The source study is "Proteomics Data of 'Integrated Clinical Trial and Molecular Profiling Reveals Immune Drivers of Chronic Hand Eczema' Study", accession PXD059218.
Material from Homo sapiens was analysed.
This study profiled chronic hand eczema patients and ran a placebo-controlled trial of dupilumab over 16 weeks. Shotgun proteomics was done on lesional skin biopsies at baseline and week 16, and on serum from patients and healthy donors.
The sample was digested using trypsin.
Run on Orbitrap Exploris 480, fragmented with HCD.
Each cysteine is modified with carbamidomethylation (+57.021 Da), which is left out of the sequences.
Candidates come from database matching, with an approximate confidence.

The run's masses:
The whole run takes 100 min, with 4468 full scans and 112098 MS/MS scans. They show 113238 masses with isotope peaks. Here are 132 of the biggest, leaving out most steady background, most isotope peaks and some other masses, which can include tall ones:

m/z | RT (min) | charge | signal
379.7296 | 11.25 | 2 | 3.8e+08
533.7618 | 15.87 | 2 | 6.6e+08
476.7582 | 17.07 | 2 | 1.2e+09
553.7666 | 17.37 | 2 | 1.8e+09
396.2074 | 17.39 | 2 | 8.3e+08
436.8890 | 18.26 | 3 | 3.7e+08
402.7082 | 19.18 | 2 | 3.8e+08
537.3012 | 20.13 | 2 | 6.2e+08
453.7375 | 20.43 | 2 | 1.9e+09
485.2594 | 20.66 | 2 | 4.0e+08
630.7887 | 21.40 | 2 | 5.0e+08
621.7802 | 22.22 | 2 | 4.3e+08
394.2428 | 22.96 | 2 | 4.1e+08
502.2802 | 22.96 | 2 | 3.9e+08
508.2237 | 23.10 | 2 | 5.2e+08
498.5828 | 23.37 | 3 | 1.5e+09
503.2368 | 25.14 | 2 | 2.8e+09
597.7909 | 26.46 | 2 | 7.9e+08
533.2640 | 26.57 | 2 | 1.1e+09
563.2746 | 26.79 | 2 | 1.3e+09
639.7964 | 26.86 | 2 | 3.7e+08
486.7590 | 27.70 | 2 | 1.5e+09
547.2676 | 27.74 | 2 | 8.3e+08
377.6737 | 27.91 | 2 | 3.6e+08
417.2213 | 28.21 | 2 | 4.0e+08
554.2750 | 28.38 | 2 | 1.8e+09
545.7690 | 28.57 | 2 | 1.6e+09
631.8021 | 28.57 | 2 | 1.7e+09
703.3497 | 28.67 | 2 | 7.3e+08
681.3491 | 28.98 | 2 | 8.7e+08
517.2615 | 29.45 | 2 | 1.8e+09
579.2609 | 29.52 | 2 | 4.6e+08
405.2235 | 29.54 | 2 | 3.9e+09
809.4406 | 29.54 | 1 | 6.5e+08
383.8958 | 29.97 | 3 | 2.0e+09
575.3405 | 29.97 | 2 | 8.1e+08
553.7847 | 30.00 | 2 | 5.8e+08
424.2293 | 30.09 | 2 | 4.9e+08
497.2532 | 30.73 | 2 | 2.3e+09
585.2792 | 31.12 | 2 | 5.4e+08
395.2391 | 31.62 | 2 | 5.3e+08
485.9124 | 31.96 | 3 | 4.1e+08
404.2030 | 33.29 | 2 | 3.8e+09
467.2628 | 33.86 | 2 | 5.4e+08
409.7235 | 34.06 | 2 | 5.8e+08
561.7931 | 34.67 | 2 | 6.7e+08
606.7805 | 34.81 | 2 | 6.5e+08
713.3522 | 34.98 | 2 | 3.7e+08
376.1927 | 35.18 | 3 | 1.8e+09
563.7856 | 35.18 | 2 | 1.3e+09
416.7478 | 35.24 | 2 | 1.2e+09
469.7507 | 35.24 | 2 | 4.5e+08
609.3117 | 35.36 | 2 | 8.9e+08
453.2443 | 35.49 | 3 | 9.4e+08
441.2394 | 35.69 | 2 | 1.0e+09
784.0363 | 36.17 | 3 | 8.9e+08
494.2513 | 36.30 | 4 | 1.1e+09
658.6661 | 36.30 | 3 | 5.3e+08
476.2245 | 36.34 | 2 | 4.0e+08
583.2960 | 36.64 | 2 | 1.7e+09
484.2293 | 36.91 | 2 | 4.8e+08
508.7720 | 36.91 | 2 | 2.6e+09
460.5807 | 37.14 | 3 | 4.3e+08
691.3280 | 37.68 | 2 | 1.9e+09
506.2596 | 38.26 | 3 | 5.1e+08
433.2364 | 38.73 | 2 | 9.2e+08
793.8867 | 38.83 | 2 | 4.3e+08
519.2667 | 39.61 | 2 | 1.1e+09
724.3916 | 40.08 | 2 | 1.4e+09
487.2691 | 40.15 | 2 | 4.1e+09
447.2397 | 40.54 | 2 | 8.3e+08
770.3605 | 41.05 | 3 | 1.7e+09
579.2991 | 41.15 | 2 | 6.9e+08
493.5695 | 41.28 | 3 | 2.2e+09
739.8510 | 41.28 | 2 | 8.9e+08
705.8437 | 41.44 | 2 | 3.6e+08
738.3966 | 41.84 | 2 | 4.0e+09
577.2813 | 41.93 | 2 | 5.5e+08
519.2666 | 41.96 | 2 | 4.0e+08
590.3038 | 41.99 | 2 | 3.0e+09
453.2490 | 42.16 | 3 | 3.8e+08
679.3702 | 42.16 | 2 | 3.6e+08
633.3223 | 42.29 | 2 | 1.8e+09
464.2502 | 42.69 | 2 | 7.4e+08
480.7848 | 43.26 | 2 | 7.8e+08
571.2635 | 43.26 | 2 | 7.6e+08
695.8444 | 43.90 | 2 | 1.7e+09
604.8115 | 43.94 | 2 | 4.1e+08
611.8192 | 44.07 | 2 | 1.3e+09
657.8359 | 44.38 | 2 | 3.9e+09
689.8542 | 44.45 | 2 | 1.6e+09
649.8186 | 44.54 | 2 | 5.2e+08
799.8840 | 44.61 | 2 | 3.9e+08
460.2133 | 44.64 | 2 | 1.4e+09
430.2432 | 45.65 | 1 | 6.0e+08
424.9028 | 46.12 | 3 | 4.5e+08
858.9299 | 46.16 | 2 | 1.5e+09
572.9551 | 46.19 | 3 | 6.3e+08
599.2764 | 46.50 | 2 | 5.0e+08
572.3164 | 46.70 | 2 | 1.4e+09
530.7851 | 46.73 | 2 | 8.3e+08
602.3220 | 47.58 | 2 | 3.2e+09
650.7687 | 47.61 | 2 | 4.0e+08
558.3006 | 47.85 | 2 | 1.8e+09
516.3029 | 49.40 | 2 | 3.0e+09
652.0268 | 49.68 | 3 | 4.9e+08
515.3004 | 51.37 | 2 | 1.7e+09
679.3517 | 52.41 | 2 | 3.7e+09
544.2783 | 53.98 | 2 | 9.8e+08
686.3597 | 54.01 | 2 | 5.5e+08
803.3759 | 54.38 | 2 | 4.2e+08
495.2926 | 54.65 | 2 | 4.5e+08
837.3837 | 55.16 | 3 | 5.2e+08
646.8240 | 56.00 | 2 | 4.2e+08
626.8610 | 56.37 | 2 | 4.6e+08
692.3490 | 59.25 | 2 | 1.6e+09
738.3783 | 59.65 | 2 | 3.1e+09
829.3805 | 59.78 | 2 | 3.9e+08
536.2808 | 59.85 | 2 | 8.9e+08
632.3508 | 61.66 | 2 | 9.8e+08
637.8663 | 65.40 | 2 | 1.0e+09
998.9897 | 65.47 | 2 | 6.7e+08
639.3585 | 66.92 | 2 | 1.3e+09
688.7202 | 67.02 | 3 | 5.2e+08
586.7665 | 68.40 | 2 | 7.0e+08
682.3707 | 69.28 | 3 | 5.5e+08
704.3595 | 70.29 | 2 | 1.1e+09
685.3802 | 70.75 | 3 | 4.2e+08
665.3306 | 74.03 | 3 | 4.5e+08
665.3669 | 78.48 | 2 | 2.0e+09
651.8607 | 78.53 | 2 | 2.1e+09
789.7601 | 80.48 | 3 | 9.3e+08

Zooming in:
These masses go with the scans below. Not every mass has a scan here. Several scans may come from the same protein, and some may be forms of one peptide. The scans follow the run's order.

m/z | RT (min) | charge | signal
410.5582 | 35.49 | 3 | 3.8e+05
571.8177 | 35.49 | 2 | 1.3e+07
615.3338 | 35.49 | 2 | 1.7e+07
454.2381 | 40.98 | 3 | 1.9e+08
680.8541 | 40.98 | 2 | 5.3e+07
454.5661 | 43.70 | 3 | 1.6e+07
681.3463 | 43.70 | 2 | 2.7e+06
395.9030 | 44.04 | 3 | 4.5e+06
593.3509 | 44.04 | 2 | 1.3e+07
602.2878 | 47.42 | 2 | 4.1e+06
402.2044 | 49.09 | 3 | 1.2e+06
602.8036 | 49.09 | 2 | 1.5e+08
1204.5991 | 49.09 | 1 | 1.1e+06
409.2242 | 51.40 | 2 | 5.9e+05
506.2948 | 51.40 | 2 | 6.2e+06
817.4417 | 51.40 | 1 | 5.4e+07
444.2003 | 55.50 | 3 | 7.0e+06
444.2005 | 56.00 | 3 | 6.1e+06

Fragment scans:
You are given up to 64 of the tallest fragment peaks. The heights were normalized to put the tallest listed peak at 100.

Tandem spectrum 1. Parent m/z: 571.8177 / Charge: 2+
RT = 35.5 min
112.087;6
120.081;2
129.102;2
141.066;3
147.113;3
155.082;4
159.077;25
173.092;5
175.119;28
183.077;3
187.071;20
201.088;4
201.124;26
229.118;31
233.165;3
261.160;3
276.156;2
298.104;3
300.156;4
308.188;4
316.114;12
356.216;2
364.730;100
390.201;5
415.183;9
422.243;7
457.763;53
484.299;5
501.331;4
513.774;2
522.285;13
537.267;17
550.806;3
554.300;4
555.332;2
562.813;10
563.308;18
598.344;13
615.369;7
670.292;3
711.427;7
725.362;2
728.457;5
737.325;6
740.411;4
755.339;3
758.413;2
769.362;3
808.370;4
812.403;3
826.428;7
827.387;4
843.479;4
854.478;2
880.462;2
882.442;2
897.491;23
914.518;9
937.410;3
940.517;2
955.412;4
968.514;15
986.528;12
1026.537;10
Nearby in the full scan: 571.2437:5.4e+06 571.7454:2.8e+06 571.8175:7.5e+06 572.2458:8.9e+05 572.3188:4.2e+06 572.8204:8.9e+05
Fragment annotation: 175.119 -> y1 +R, 501.331 -> y4 +GLR, 615.369 -> y5 +N, 308.188 -> y5++, 728.457 -> y6 +I, 364.730 -> y6++, 843.479 -> y7 +D, 422.243 -> y7++, 914.518 -> y8 +A, 457.763 -> y8++, 522.285 -> y9++ +E, 229.118 -> b2 +VE, 300.156 -> b3 +A, 415.183 -> b4 +D, 968.514 -> b9, 484.299 -> y4-NH3, 598.344 -> y5-NH3, 711.427 -> y6-NH3, 356.216 -> y6-NH3++, 897.491 -> y8-NH3, 1026.537 -> y9-NH3, 513.774 -> y9-NH3++, 201.124 -> a2, 940.517 -> a9, 562.813 -> parent-H2O++, 563.308 -> parent-NH3++, 159.077 -> internal AD-CO, 173.092 -> internal EA-CO, 183.077 -> internal EA-H2O, 187.071 -> internal AD, 201.088 -> internal EA, 298.104 -> internal EAD-H2O, 316.114 -> internal EAD, 112.087 -> imm. R-NH3
Peptide call: VEADINGLRR (confidence 80%); VEADLNGLRR (confidence 20%)
The I/L forms fit the peaks equally well.

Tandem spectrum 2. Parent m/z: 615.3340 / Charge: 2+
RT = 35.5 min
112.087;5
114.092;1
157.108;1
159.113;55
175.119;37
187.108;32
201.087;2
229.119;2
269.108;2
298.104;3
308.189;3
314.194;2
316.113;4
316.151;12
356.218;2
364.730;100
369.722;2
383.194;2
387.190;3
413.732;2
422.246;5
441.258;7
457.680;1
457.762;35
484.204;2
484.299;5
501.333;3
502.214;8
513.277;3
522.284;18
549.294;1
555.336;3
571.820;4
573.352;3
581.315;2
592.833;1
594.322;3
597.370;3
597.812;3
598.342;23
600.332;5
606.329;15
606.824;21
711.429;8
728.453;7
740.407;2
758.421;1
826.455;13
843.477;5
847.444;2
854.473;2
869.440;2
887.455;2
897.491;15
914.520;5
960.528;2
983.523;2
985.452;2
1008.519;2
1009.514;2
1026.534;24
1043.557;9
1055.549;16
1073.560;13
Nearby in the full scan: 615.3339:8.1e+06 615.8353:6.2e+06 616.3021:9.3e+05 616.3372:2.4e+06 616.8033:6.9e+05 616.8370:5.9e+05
Fragment annotation: 175.119 -> y1 +R, 501.333 -> y4 +GLR, 308.189 -> y5++ +N, 728.453 -> y6 +I, 364.730 -> y6++, 843.477 -> y7 +D, 422.246 -> y7++, 914.520 -> y8 +A, 457.762 -> y8++, 1043.557 -> y9 +E, 522.284 -> y9++, 571.820 -> y10++ +V, 187.108 -> b2 +SV, 316.151 -> b3 +E, 387.190 -> b4 +A, 502.214 -> b5 +D, 1055.549 -> b10, 157.108 -> y1-H2O, 314.194 -> y2-NH3, 484.299 -> y4-NH3, 598.342 -> y5-NH3, 711.429 -> y6-NH3, 356.218 -> y6-NH3++, 826.455 -> y7-NH3, 413.732 -> y7-NH3++, 897.491 -> y8-NH3, 1026.534 -> y9-NH3, 513.277 -> y9-H2O++, 484.204 -> b5-H2O, 159.113 -> a2, 606.329 -> parent-H2O++, 606.824 -> parent-NH3++, 201.087 -> internal EA, 229.119 -> internal VE, 298.104 -> internal EAD-H2O, 316.113 -> internal EAD, 441.258 -> internal NGLR, 112.087 -> imm. R-NH3
Peptide call: SVEADINGLRR (confidence 99%)

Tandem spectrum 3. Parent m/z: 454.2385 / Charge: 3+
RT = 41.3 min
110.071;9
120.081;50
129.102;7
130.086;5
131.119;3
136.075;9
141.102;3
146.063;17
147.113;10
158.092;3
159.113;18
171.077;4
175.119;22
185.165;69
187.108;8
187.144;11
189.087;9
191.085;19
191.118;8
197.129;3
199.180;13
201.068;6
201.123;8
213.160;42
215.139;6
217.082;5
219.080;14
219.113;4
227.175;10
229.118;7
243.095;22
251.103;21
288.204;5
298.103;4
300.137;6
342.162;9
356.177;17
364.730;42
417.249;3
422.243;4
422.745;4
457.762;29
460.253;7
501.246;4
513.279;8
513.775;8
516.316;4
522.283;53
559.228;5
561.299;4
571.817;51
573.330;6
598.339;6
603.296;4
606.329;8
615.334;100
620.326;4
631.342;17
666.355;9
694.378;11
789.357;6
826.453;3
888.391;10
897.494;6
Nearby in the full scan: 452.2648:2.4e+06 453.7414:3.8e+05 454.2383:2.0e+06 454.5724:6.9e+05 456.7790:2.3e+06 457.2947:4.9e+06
Relative to scan 2, this peptide measures about 131.04 Da heavier. Recurring here: that scan's y1, y6++, y7++, y8++, y9++ and y10++.
Fragment annotation: 175.119 -> y1 +R, 364.730 -> y6++, 422.243 -> y7++ +D, 457.762 -> y8++ +A, 522.283 -> y9++ +E, 571.817 -> y10++ +V, 615.334 -> y11++ +S, 219.080 -> b2 +MS, 158.092 -> y1-NH3, 598.339 -> y5-NH3, 826.453 -> y7-NH3, 897.494 -> y8-NH3, 513.279 -> y9-H2O++, 513.775 -> y9-NH3++, 606.329 -> y11-H2O++, 201.068 -> b2-H2O, 300.137 -> b3-H2O, 191.085 -> a2, 159.113 -> internal SV-CO, 187.108 -> internal SV, 201.123 -> internal VE-CO, 229.118 -> internal VE, 422.745 -> y7++ 13C
Peptide call: MSVEADINGLRR (confidence 99%)

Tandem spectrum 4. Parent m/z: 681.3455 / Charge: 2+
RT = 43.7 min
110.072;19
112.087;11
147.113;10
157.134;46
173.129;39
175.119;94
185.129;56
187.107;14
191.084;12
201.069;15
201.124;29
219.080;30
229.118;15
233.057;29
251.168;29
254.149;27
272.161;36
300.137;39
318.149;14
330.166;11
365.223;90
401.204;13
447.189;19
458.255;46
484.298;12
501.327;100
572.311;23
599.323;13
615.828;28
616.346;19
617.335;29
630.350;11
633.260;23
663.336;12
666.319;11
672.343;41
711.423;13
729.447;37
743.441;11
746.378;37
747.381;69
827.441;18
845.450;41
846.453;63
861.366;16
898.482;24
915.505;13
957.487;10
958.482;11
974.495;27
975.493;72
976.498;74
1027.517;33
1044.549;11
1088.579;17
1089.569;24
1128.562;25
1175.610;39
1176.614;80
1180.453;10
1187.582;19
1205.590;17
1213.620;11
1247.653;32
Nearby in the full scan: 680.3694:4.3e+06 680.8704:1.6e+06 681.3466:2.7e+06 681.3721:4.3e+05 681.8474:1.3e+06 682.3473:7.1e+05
Against scan 3, this peptide measures about 0.98 Da heavier. Shared peaks include scan 3's b2 and y1. Moved by the same mass, divided by the ion's charge: scan 3's y6++ to 365.223, y8++ to 458.255, y10++ to 572.311, y11++ to 615.828.
Fragment annotation: 175.119 -> y1 +R, 501.327 -> y4 +GLR, 616.346 -> y5 +N[Deamidated], 729.447 -> y6 +I, 365.223 -> y6++, 915.505 -> y8 +AD, 458.255 -> y8++, 1044.549 -> y9 +E, 572.311 -> y10++ +V, 615.828 -> y11++ +S, 219.080 -> b2 +MS, 318.149 -> b3 +V, 447.189 -> b4 +E, 633.260 -> b6 +AD, 861.366 -> b8 +IN[Deamidated], 1187.582 -> b11 +GLR, 484.298 -> y4-NH3, 599.323 -> y5-NH3, 827.441 -> y7-NH3, 898.482 -> y8-NH3, 1027.517 -> y9-NH3, 1213.620 -> y11-NH3, 201.069 -> b2-H2O, 300.137 -> b3-H2O, 191.084 -> a2, 672.343 -> parent-H2O++, 187.107 -> internal SV, 201.124 -> internal VE-CO, 229.118 -> internal VE, 112.087 -> imm. R-NH3
Peptide call: MSVEADIN[Deamidated]GLRR (confidence 99%)

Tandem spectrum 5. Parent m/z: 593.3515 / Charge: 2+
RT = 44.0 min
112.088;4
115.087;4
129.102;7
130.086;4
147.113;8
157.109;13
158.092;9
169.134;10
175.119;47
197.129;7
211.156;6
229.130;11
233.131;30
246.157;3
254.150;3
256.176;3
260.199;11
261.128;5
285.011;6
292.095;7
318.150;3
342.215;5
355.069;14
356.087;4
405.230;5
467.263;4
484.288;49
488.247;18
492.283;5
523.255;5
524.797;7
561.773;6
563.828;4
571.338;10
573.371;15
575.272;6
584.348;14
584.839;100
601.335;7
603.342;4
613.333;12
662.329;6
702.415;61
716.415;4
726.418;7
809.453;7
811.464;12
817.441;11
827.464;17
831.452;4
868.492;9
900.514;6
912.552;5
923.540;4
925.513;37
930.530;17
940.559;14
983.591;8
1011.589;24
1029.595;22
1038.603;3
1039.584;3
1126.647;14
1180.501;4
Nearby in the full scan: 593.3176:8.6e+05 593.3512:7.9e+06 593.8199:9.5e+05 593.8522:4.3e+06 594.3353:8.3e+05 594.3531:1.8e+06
Fragment annotation: 175.119 -> y1 +R, 246.157 -> y2 +A, 573.371 -> y5 +LTL, 702.415 -> y6 +E, 817.441 -> y7 +D, 930.530 -> y8 +L, 1029.595 -> y9 +V, 256.176 -> b2 +RV, 484.288 -> b4 +LD, 613.333 -> b5 +E, 726.418 -> b6 +L, 827.464 -> b7 +T, 940.559 -> b8 +L, 1011.589 -> b9 +A, 157.109 -> y1-H2O, 158.092 -> y1-NH3, 229.130 -> y2-NH3, 342.215 -> y3-NH3, 467.263 -> b4-NH3, 809.453 -> b7-H2O, 405.230 -> b7-H2O++, 912.552 -> a8, 983.591 -> a9, 584.348 -> parent-H2O++, 584.839 -> parent-NH3++, 112.088 -> imm. R-NH3
Peptide call: RVLDELTLAR (confidence 99%)

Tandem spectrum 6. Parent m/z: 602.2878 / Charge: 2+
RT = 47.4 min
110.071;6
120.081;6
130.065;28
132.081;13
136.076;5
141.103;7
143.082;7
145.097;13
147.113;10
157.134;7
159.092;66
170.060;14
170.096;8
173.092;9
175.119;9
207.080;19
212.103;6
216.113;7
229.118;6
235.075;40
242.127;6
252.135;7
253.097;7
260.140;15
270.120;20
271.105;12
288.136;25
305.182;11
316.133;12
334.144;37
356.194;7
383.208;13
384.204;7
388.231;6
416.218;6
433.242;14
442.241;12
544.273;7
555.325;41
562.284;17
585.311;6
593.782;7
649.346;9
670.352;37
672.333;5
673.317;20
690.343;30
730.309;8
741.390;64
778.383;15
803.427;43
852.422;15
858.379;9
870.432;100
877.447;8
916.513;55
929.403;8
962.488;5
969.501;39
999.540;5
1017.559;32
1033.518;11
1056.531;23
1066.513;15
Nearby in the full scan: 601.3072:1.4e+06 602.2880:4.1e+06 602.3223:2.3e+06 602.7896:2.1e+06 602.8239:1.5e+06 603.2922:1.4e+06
Fragment annotation: 175.119 -> y1 +R, 442.241 -> y4 +N[Ammonia-loss]GL, 555.325 -> y5 +I, 670.352 -> y6 +D, 741.390 -> y7 +A, 870.432 -> y8 +E, 969.501 -> y9 +V, 1056.531 -> y10 +S, 235.075 -> b2 +M[Oxidation]S, 334.144 -> b3 +V, 852.422 -> y8-H2O, 316.133 -> b3-H2O, 207.080 -> a2, 229.118 -> internal VE
Peptide call: M[Oxidation]SVEADIN[Ammonia-loss]GLR (confidence 70%); something unlisted (confidence 30%)

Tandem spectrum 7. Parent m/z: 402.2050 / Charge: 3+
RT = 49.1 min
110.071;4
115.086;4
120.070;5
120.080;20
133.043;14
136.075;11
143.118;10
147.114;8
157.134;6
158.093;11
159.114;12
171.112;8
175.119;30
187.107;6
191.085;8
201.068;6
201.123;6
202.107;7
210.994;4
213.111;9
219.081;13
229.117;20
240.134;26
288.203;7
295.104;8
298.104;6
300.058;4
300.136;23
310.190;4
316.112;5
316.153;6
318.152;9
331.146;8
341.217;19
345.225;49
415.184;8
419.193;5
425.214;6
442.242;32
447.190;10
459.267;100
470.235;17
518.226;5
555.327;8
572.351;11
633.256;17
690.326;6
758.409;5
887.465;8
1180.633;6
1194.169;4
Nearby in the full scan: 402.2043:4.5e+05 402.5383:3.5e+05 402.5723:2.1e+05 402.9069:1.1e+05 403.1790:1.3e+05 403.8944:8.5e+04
Relative to scan 4, this peptide measures about 157.08 Da lighter. The peaks in common include that scan's b2, b3, b4, b6 and y1. Shifted by that mass: scan 4's y5 to 459.267 (y4 here), y6 to 572.351 (y5 here), y8 to 758.409 (y7 here), y9 to 887.465 (y8 here).
Fragment annotation: 175.119 -> y1 +R, 288.203 -> y2 +L, 345.225 -> y3 +G, 459.267 -> y4 +N, 572.351 -> y5 +I, 758.409 -> y7 +AD, 887.465 -> y8 +E, 219.081 -> b2 +MS, 318.152 -> b3 +V, 447.190 -> b4 +E, 518.226 -> b5 +A, 633.256 -> b6 +D, 158.093 -> y1-NH3, 442.242 -> y4-NH3, 555.327 -> y5-NH3, 201.068 -> b2-H2O, 300.136 -> b3-H2O, 191.085 -> a2, 419.193 -> a4, 143.118 -> internal GL-CO, 159.114 -> internal SV-CO, 171.112 -> internal GL, 187.107 -> internal SV, 201.123 -> internal VE-CO, 229.117 -> internal VE, 298.104 -> internal EAD-H2O, 316.112 -> internal EAD, 415.184 -> internal VEAD
Peptide call: MSVEADINGLR (confidence 99%)

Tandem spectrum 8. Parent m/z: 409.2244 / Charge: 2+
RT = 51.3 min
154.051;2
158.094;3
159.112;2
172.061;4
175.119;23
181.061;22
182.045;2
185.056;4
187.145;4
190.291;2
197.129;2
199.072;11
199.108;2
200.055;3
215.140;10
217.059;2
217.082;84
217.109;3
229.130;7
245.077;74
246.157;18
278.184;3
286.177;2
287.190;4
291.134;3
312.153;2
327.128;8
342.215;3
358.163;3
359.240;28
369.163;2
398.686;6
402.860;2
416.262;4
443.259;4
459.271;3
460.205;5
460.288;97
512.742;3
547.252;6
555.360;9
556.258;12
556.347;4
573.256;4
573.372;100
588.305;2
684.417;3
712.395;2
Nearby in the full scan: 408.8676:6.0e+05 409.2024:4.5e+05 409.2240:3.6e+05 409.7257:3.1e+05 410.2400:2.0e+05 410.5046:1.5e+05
Relative to scan 5, the neutral mass is about 368.25 Da lighter. Shared peaks include scan 5's y1, y2 and y5. Shifted by that mass: that scan's b5 to 245.077 (b2 here), b6 to 358.163 (b3 here).
Fragment annotation: 175.119 -> y1 +R, 246.157 -> y2 +A, 359.240 -> y3 +L, 460.288 -> y4 +T, 573.372 -> y5 +L, 287.190 -> y5++, 245.077 -> b2 +DE, 358.163 -> b3 +L, 158.094 -> y1-NH3, 229.130 -> y2-NH3, 342.215 -> y3-NH3, 443.259 -> y4-NH3, 555.360 -> y5-H2O, 556.347 -> y5-NH3, 278.184 -> y5-H2O++, 217.082 -> a2, 187.145 -> internal LT-CO, 197.129 -> internal LT-H2O, 215.140 -> internal LT, 286.177 -> internal TLA
Peptide call: DELTLAR (confidence 99%)

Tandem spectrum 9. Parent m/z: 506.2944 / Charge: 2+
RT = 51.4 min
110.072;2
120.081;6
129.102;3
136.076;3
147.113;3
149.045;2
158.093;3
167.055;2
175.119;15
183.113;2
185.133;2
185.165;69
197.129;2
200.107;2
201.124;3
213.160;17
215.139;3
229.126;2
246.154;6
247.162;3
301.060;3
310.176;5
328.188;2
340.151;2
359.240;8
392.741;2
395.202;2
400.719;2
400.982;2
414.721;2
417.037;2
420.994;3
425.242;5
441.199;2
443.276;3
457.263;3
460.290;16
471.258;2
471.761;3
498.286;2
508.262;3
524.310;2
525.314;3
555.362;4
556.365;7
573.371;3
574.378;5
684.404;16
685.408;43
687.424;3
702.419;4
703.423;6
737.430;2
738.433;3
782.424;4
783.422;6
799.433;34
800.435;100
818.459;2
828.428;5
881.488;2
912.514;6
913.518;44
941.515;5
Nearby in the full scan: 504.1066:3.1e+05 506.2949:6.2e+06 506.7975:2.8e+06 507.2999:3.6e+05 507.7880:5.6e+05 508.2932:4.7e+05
Against scan 5, this peptide measures about 174.11 Da lighter. Shared peaks include scan 5's y1, y2 and y5.
Fragment annotation: 175.119 -> y1 +R, 246.154 -> y2 +A, 359.240 -> y3 +L, 460.290 -> y4 +T, 573.371 -> y5 +L, 684.404 -> y6 +E[Dehydrated], 799.433 -> y7 +D, 912.514 -> y8 +L, 213.160 -> b2 +VL, 328.188 -> b3 +D, 158.093 -> y1-NH3, 229.126 -> y2-NH3, 555.362 -> y5-H2O, 310.176 -> b3-H2O, 185.165 -> a2, 340.151 -> internal LDE[Dehydrated], 441.199 -> internal DE[Dehydrated]LT
Peptide call: VLDE[Dehydrated]LTLAR (confidence 65%); VLD[Dehydrated]ELTLAR (confidence 25%)
Localization is not certain.

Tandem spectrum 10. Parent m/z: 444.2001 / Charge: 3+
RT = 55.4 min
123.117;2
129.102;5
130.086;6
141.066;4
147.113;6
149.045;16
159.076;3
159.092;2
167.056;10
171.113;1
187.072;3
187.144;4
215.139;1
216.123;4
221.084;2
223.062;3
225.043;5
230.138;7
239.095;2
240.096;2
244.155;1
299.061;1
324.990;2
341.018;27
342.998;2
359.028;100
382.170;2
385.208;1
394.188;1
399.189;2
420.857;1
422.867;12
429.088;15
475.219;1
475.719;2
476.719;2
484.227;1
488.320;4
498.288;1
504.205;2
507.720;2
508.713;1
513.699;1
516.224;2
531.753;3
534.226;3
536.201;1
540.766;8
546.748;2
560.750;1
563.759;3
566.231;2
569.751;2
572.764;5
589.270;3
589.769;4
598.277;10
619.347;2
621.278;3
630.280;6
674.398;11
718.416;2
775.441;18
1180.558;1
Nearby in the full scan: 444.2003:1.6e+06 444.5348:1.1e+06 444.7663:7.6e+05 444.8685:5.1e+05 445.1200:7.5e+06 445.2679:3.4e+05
Fragment annotation: 147.113 -> y1 +K, 516.224 -> y8++, 572.764 -> y9++ +L, 630.280 -> y10++ +D, 187.072 -> b2 +AD, 129.102 -> y1-H2O, 130.086 -> y1-NH3, 484.227 -> y8-CH4SO++, 540.766 -> y9-CH4SO++, 563.759 -> y9-H2O++, 598.277 -> y10-CH4SO++, 621.278 -> y10-H2O++, 159.076 -> a2, 422.867 -> parent-CH4SO+++
Peptide call: ADLEM[Oxidation]QIESLK with a calcium ion in place of two protons (+37.947 Da); the site is not settled (confidence 35%); something unlisted (confidence 65%)

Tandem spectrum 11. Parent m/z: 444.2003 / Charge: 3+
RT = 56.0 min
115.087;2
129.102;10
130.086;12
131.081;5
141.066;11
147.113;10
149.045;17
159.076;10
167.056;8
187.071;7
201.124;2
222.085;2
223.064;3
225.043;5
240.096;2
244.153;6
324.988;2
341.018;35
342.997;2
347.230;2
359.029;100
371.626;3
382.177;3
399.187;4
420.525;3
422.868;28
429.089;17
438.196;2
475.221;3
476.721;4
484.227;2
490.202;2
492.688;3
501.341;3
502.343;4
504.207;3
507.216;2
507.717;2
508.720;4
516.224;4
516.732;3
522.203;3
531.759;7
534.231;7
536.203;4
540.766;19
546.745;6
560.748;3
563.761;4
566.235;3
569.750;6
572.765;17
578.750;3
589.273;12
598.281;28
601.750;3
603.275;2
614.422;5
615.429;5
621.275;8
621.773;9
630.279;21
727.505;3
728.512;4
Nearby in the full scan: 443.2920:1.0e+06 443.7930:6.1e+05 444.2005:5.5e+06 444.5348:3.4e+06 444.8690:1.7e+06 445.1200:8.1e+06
Fragment annotation: 147.113 -> y1 +K, 347.230 -> y3 +SL, 516.224 -> y8++, 572.765 -> y9++ +L, 382.177 -> y9+++, 630.279 -> y10++ +D, 420.525 -> y10+++, 187.071 -> b2 +AD, 129.102 -> y1-H2O, 130.086 -> y1-NH3, 484.227 -> y8-CH4SO++, 507.216 -> y8-H2O++, 540.766 -> y9-CH4SO++, 563.761 -> y9-H2O++, 598.281 -> y10-CH4SO++, 621.275 -> y10-H2O++, 159.076 -> a2, 422.868 -> parent-CH4SO+++, 438.196 -> parent-H2O+++, 507.717 -> y8-H2O++ 13C, 621.773 -> y10-H2O++ 13C
Peptide call: ADLEM[Oxidation]QIESLK with a calcium ion in place of two protons (+37.947 Da) (unlocalised) (confidence 90%)

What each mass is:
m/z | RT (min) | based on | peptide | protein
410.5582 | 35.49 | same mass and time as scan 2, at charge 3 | SVEADINGLRR | KRT14 (or a close relative)
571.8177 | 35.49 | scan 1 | VEADINGLRR (I or L uncertain) | KRT14 (or a close relative)
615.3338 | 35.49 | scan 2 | SVEADINGLRR | KRT14 (or a close relative)
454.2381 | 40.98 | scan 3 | MSVEADINGLRR | KRT14 (or a close relative)
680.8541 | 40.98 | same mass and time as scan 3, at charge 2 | MSVEADINGLRR | KRT14 (or a close relative)
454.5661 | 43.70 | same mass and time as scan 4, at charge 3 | MSVEADIN[Deamidated]GLRR | KRT14 (or a close relative)
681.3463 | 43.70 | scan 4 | MSVEADIN[Deamidated]GLRR | KRT14 (or a close relative)
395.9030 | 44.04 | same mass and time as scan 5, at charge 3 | RVLDELTLAR | KRT14 (or a close relative)
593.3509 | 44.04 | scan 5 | RVLDELTLAR | KRT14 (or a close relative)
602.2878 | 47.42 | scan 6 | M[Oxidation]SVEADIN[Ammonia-loss]GLR (uncertain) | KRT14 (or a close relative), if the peptide is right
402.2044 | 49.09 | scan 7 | MSVEADINGLR | KRT14 (or a close relative)
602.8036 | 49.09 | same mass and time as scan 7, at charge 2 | MSVEADINGLR | KRT14 (or a close relative)
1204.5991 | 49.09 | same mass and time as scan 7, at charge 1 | MSVEADINGLR | KRT14 (or a close relative)
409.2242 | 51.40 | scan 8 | DELTLAR | KRT14 (or a close relative)
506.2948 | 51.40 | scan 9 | VLDE[Dehydrated]LTLAR (site uncertain) | KRT14 (or a close relative)
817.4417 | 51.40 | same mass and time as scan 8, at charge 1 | DELTLAR | KRT14 (or a close relative)
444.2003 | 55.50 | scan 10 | ADLEM[Oxidation]QIESLK with a calcium ion in place of two protons (+37.947 Da) (unlocalised) (only a guess) | KRT14 (or a close relative), if the peptide is right
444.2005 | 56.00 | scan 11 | ADLEM[Oxidation]QIESLK, carrying a calcium ion in place of two protons (+37.947 Da) at an undetermined site | KRT14 (or a close relative)

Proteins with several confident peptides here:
- Scans 1, 2, 3, 4, 5, 7, 8, 9 and 11: 8 peptides of Keratin, type I cytoskeletal 14 (KRT14, P02533). These scans cover residues 212-243 of its 472 residues. 7 of the peptides could also come from a close relative. Scans 6 and 10 may belong here too.